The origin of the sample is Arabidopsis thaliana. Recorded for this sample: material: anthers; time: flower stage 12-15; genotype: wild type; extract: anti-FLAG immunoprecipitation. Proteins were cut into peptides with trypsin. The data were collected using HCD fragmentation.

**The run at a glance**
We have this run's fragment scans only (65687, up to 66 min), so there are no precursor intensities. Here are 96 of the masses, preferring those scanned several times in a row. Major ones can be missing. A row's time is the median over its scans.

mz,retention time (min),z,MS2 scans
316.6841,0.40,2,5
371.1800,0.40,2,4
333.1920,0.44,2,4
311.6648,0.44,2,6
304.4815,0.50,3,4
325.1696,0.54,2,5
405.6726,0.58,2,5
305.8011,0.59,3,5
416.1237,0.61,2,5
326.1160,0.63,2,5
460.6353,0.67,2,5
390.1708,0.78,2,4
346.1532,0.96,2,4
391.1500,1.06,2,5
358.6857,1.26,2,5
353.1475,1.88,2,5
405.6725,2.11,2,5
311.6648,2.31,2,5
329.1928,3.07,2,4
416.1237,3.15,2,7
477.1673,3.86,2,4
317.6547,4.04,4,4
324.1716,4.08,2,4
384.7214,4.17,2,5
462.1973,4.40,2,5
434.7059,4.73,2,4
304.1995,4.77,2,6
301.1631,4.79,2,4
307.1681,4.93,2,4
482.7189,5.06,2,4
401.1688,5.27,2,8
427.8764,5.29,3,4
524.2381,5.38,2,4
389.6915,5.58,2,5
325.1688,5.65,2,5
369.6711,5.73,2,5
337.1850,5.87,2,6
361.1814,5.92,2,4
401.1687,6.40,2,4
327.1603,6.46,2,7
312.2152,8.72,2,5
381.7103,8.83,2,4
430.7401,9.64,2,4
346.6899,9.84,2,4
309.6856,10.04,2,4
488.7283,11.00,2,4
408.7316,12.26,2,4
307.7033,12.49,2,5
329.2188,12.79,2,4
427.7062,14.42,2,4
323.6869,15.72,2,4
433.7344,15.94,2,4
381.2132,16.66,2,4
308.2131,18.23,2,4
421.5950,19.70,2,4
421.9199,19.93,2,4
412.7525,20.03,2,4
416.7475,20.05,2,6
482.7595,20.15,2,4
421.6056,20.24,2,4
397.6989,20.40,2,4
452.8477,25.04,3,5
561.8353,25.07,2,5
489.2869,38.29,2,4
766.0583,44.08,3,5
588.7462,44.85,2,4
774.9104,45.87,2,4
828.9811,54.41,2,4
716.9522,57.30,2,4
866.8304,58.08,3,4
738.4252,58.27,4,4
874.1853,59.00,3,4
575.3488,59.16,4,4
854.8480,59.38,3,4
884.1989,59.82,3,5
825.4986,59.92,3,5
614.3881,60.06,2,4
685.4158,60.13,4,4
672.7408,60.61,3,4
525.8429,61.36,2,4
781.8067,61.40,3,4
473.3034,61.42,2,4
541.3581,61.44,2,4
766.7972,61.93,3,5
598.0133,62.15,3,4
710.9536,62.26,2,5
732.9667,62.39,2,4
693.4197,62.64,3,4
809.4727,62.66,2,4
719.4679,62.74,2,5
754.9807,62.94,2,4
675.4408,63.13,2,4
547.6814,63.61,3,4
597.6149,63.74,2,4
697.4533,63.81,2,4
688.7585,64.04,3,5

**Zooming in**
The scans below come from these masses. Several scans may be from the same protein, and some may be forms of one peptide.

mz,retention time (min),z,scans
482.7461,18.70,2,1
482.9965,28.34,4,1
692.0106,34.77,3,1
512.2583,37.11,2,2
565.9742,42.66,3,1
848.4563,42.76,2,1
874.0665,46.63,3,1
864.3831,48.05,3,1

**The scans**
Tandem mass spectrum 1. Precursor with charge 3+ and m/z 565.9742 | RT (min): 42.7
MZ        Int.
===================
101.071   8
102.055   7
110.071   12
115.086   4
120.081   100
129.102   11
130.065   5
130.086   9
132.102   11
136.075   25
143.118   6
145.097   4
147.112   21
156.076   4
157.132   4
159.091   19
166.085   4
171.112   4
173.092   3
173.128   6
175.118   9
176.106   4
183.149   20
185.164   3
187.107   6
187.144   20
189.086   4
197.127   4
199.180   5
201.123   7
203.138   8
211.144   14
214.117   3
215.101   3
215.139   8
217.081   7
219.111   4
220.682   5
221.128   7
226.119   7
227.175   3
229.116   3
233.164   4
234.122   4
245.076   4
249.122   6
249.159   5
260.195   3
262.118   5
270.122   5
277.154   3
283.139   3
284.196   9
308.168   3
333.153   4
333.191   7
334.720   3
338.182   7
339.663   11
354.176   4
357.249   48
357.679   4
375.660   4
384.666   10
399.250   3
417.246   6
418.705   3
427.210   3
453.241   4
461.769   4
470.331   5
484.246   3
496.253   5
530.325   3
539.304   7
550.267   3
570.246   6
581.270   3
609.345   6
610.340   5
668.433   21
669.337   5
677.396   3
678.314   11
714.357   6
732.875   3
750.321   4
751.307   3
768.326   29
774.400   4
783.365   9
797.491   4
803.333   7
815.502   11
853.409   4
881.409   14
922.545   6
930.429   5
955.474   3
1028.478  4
Annotated peaks:
147.11  y1 +K
260.20  y2 +I
357.25  y3 +P
470.33  y4 +L
284.20  y5²⁺ +P
668.43  y6 +T
334.72  y6²⁺
815.50  y7 +F
609.35  y11²⁺
171.11  b2 +LG
308.17  b3 +H
768.33  b8
384.67  b8²⁺
881.41  b9 +L
1028.48  b10 +F
129.10  y1-H2O
130.09  y1-NH3
797.49  y7-H2O
399.25  y7-H2O²⁺
750.32  b8-H2O
375.66  b8-H2O²⁺
143.12  a2
853.41  a9
183.15  internal PL-CO
201.12  internal DL-CO
211.14  internal PL
221.13  internal FT-CO
229.12  internal DL
249.12  internal FT
110.07  imm(H)
120.08  imm(F)
Likeliest peptide: LGHGNSSDLFTPLPIK (99%)
Source protein: Ultraviolet-B receptor UVR8 (UVR8, Q9FN03)

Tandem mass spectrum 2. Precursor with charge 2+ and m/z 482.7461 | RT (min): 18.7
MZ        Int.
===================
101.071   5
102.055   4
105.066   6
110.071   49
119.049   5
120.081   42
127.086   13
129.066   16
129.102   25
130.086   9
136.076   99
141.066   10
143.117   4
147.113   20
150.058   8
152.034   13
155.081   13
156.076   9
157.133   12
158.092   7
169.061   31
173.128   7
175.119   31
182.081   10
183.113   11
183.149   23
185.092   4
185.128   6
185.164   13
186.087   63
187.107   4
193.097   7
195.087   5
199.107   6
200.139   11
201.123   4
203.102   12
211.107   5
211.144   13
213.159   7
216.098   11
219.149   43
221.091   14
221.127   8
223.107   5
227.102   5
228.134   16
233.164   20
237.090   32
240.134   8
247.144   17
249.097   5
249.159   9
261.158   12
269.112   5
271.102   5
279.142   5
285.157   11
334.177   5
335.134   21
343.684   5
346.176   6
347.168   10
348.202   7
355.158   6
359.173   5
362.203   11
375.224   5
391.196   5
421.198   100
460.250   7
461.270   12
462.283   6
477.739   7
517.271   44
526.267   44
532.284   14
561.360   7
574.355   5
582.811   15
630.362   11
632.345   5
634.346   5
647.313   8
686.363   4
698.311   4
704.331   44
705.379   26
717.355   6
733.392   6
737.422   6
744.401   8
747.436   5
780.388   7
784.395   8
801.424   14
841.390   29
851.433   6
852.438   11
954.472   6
Annotated peaks:
175.12  y1 +R
347.17  y3 +GD
460.25  y4 +L
517.27  y5 +G
630.36  y6 +L
744.40  y7 +N
801.42  y8 +G
221.09  b2 +YG
335.13  b3 +N
158.09  y1-NH3
784.40  y8-NH3
193.10  a2
136.08  imm(Y)
Likeliest peptide: YGNLGLGDR (99%)
Source protein: Ultraviolet-B receptor UVR8 (UVR8, Q9FN03)
Probably mixed in: GQVLPIHGDGSNVR, 3+, precursor 483.59. Ions: b2 186.09, b3 285.16, y5 532.28, y6 647.31, y7 704.33, y8 841.39, y9 954.47

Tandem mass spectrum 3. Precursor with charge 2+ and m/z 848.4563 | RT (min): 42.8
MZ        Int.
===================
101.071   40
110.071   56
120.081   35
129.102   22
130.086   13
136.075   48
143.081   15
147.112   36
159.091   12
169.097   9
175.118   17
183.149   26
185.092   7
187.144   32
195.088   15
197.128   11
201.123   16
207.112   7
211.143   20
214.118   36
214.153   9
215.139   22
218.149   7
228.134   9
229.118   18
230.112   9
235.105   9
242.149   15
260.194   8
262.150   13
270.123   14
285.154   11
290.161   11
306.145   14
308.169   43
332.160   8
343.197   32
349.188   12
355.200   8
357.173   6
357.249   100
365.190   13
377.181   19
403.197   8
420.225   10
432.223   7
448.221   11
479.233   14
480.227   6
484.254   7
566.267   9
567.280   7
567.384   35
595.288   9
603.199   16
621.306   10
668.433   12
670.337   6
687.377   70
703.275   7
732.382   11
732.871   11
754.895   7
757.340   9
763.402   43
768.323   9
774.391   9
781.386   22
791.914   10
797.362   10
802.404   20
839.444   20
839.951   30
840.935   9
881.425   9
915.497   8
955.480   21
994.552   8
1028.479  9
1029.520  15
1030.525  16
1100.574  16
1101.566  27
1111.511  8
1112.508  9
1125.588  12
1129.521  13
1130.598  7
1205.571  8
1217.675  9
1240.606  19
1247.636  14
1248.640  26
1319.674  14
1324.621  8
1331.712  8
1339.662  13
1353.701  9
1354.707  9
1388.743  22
The same neutral mass as scan 1, in a different charge state and at about the same time. The peaks in common include scan 1's b3, b8, b9, b10, y1, y2, y3 and y6.
Annotated peaks:
147.11  y1 +K
260.19  y2 +I
357.25  y3 +P
567.38  y5 +PL
668.43  y6 +T
1217.68  y11
1331.71  y12 +N
1388.74  y13 +G
763.40  y14²⁺ +H
791.91  y15²⁺ +G
308.17  b3 +LGH
365.19  b4 +G
479.23  b5 +N
566.27  b6 +S
768.32  b8 +SD
881.43  b9 +L
1028.48  b10 +F
1129.52  b11 +T
1339.66  b13 +PL
670.34  b13²⁺
129.10  y1-H2O
130.09  y1-NH3
754.90  y14-NH3²⁺
290.16  b3-H2O
1111.51  b11-H2O
1112.51  b11-NH3
839.44  precursor-H2O²⁺
839.95  precursor-NH3²⁺
110.07  imm(H)
120.08  imm(F)
Likeliest peptide: LGHGNSSDLFTPLPIK (99%)
Source protein: Ultraviolet-B receptor UVR8 (UVR8, Q9FN03)

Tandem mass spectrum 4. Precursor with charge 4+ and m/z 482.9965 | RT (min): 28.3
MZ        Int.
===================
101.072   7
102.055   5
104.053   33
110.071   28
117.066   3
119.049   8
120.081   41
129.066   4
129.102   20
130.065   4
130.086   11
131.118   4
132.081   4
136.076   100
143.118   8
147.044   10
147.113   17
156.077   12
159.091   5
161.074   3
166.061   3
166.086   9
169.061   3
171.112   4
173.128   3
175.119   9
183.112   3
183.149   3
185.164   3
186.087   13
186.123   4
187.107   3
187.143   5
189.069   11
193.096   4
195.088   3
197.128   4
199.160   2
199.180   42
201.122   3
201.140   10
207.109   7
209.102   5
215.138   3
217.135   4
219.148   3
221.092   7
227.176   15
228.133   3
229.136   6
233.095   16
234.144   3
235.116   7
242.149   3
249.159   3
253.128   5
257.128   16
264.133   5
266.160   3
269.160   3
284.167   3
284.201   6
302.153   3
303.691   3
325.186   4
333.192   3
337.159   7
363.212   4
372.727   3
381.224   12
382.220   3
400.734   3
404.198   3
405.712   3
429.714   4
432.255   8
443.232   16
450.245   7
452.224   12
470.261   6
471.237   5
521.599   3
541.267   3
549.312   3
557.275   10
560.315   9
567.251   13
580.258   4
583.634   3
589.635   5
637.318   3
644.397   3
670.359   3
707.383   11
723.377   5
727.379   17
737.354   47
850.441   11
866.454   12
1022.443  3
Annotated peaks:
147.11  y1 +K
284.17  y2 +H
381.22  y3 +P
372.73  y6²⁺ +HLI
637.32  y11²⁺
221.09  b2 +YG
129.10  y1-H2O
130.09  y1-NH3
266.16  y2-H2O
363.21  y3-H2O
193.10  a2
101.07  imm(Q)
102.06  imm(E)
110.07  imm(H)
136.08  imm(Y)
Likeliest peptide: YGQLGHGDLEDHLIPHK (90%)
Source protein: Ultraviolet-B receptor UVR8 (UVR8, Q9FN03)

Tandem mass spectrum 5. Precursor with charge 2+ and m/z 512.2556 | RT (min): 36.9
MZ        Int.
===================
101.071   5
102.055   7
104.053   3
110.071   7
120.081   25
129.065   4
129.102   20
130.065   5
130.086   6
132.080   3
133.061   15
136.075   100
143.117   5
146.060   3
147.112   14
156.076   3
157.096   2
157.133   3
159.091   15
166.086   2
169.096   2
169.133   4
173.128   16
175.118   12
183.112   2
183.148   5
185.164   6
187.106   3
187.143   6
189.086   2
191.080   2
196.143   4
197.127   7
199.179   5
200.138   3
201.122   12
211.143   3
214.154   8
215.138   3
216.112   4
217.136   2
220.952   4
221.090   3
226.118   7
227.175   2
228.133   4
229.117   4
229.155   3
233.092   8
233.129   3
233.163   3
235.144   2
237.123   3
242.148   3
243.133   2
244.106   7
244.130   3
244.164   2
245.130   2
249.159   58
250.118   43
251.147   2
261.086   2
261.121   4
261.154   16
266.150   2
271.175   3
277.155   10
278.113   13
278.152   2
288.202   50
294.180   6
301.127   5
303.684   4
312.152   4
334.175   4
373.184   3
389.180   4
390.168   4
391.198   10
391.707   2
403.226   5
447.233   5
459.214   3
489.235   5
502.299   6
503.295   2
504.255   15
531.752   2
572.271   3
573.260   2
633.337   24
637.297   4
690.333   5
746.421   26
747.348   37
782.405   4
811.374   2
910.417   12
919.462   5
Annotated peaks:
147.11  y1 +K
261.15  y2 +N
447.23  y3 +W
504.26  y4 +G
690.33  y5 +W
747.35  y6 +G
910.42  y7 +Y
277.16  b2 +LY
334.18  b3 +G
129.10  y1-H2O
130.09  y1-NH3
244.13  y2-NH3
249.16  a2
301.13  internal GWG
136.08  imm(Y)
159.09  imm(W)
Likeliest peptide: LYGWGWNK (99%)
Source protein: Ultraviolet-B receptor UVR8 (UVR8, Q9FN03)

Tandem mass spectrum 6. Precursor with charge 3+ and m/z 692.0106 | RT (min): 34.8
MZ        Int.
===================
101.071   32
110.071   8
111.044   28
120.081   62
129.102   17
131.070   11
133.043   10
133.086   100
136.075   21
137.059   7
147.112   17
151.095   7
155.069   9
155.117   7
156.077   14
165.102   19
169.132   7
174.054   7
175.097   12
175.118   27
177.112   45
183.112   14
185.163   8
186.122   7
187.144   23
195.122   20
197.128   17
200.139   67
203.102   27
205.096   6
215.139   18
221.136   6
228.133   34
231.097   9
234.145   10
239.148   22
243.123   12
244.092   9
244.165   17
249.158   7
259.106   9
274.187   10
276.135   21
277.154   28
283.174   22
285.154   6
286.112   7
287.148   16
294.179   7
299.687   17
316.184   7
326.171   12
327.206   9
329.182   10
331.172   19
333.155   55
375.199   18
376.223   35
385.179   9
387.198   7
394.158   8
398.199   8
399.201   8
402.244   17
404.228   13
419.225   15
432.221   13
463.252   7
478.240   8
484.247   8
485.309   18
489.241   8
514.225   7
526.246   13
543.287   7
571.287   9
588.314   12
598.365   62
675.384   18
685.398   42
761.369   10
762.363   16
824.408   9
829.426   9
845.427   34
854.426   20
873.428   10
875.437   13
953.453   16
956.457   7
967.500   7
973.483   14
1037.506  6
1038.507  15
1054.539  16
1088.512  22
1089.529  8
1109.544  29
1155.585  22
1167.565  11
Annotated peaks:
175.12  y1 +R
274.19  y2 +V
402.24  y3 +Q
598.37  y5 +PV
299.69  y5²⁺
685.40  y6 +S
845.43  y7 +C[+57.0215]
973.48  y8 +Q
1088.51  y9 +D
205.10  b2 +FG
333.16  b3 +Q
432.22  b4 +V
489.24  b5 +G
588.31  b6 +V
956.46  y8-NH3
478.24  y8-H2O²⁺
571.29  b6-NH3
404.23  a4
1037.51  precursor²⁺
285.15  internal GQV
286.11  internal GNN
385.18  internal VGNN
101.07  imm(Q)
120.08  imm(F)
133.04  imm(C(cam))
Likeliest peptide: FGQVGVGNNLDQC[+57.0215]SPVQVR (99%)
Source protein: Ultraviolet-B receptor UVR8 (UVR8, Q9FN03)

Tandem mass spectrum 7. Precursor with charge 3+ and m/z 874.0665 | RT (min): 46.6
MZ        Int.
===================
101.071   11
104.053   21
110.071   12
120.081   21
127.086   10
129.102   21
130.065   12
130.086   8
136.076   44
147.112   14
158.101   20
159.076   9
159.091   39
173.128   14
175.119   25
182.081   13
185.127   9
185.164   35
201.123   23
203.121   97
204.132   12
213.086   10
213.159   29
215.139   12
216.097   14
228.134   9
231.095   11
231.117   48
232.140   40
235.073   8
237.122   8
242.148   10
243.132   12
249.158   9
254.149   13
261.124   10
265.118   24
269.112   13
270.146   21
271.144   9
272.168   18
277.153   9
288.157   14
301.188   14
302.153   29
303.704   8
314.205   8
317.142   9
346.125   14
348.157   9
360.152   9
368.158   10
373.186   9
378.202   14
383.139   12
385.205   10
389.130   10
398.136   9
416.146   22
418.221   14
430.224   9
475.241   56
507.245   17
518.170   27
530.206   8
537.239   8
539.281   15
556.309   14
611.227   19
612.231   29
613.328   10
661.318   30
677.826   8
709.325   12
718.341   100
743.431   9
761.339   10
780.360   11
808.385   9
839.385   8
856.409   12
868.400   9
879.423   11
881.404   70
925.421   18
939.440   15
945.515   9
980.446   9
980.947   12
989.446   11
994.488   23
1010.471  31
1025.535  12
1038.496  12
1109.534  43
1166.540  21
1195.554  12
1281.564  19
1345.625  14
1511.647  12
Annotated peaks:
175.12  y1 +R
232.14  y2 +G
418.22  y3 +W
475.24  y4 +G
661.32  y5 +W
718.34  y6 +G
881.40  y7 +Y
994.49  y8 +L
1166.54  y10 +GD
1281.56  y11 +D
1511.65  y13 +TE
1195.55  y23²⁺
231.12  b2 +MV
302.15  b3 +A
373.19  b4 +A
868.40  b9
939.44  b10 +A
1010.47  b11 +A
1109.53  b12 +V
980.45  b20²⁺
203.12  a2
173.13  internal VT-CO
201.12  internal VT
213.09  internal TE-H2O
231.10  internal TE
242.15  internal VAA
249.16  internal LY-CO
277.15  internal LY
346.13  internal TED
368.16  internal EHT
104.05  imm(M)
110.07  imm(H)
136.08  imm(Y)
159.09  imm(W)
980.95  b20²⁺+i
Likeliest peptide: MVAAGAEHTAAVTEDGDLYGWGWGR (99%)
Source protein: Ultraviolet-B receptor UVR8 (UVR8, Q9FN03)

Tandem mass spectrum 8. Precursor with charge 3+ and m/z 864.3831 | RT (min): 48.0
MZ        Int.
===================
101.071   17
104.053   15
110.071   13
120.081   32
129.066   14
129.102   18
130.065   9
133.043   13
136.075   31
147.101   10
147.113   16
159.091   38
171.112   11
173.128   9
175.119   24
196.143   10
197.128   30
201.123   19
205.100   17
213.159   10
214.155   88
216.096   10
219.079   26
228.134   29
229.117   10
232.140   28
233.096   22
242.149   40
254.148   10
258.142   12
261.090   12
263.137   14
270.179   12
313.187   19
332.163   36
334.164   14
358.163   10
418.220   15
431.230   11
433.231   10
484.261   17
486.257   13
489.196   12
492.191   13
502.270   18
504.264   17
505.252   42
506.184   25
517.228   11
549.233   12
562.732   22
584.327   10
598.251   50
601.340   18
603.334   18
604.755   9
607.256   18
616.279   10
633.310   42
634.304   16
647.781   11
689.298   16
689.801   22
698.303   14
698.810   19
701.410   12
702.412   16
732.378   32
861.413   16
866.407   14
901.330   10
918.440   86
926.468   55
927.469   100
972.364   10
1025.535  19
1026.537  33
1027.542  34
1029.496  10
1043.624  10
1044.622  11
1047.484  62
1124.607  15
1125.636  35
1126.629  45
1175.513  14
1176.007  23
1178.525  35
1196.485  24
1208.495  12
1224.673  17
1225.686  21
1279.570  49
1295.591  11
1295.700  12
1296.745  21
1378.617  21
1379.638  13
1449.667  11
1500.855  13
Annotated peaks:
175.12  y1 +R
232.14  y2 +G
418.22  y3 +W
505.25  y4 +S
633.31  y5 +Q
732.38  y6 +V
861.41  y7 +E
918.44  y8 +G
1047.48  y9 +E
1178.53  y10 +M
1279.57  y11 +T
1449.67  y13 +AV
1175.51  y21²⁺
242.15  b2 +QI
313.19  b3 +A
607.26  b11²⁺
616.28  y5-NH3
562.73  b10-H2O²⁺
1196.49  b11-NH3
598.25  b11-H2O²⁺
647.78  b12-H2O²⁺
698.30  b13-H2O²⁺
101.07  a1
214.16  a2
171.11  internal AV
173.13  internal VT-CO
201.12  internal VT
205.10  internal TM-CO
216.10  internal QS
228.13  internal VQ
229.12  internal EV
233.10  internal TM
261.09  internal ME
332.16  internal VTM
104.05  imm(M)
110.07  imm(H)
133.04  imm(C(cam))
159.09  imm(W)
698.81  b13-H2O²⁺+i
1176.01  y21²⁺+i
Likeliest peptide: QIAC[+57.0215]GDSHC[+57.0215]LAVTMEGEVQSWGR (99%)
Source protein: Ultraviolet-B receptor UVR8 (UVR8, Q9FN03)

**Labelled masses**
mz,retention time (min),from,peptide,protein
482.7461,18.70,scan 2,YGNLGLGDR,UVR8
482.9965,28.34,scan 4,YGQLGHGDLEDHLIPHK,UVR8
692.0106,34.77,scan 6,FGQVGVGNNLDQC[+57.0215]SPVQVR,UVR8
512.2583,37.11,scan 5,LYGWGWNK,UVR8
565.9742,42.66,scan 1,LGHGNSSDLFTPLPIK,UVR8
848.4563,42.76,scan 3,LGHGNSSDLFTPLPIK,UVR8
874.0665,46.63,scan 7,MVAAGAEHTAAVTEDGDLYGWGWGR,UVR8
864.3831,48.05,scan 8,QIAC[+57.0215]GDSHC[+57.0215]LAVTMEGEVQSWGR,UVR8

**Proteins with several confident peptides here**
- Scans 1, 2, 3, 4, 5, 6, 7 and 8: 7 peptides of Ultraviolet-B receptor UVR8 (UVR8, Q9FN03). These scans cover residues 100-115, 124-146, 176-209, 253-269 and 297-323 of its 440 residues.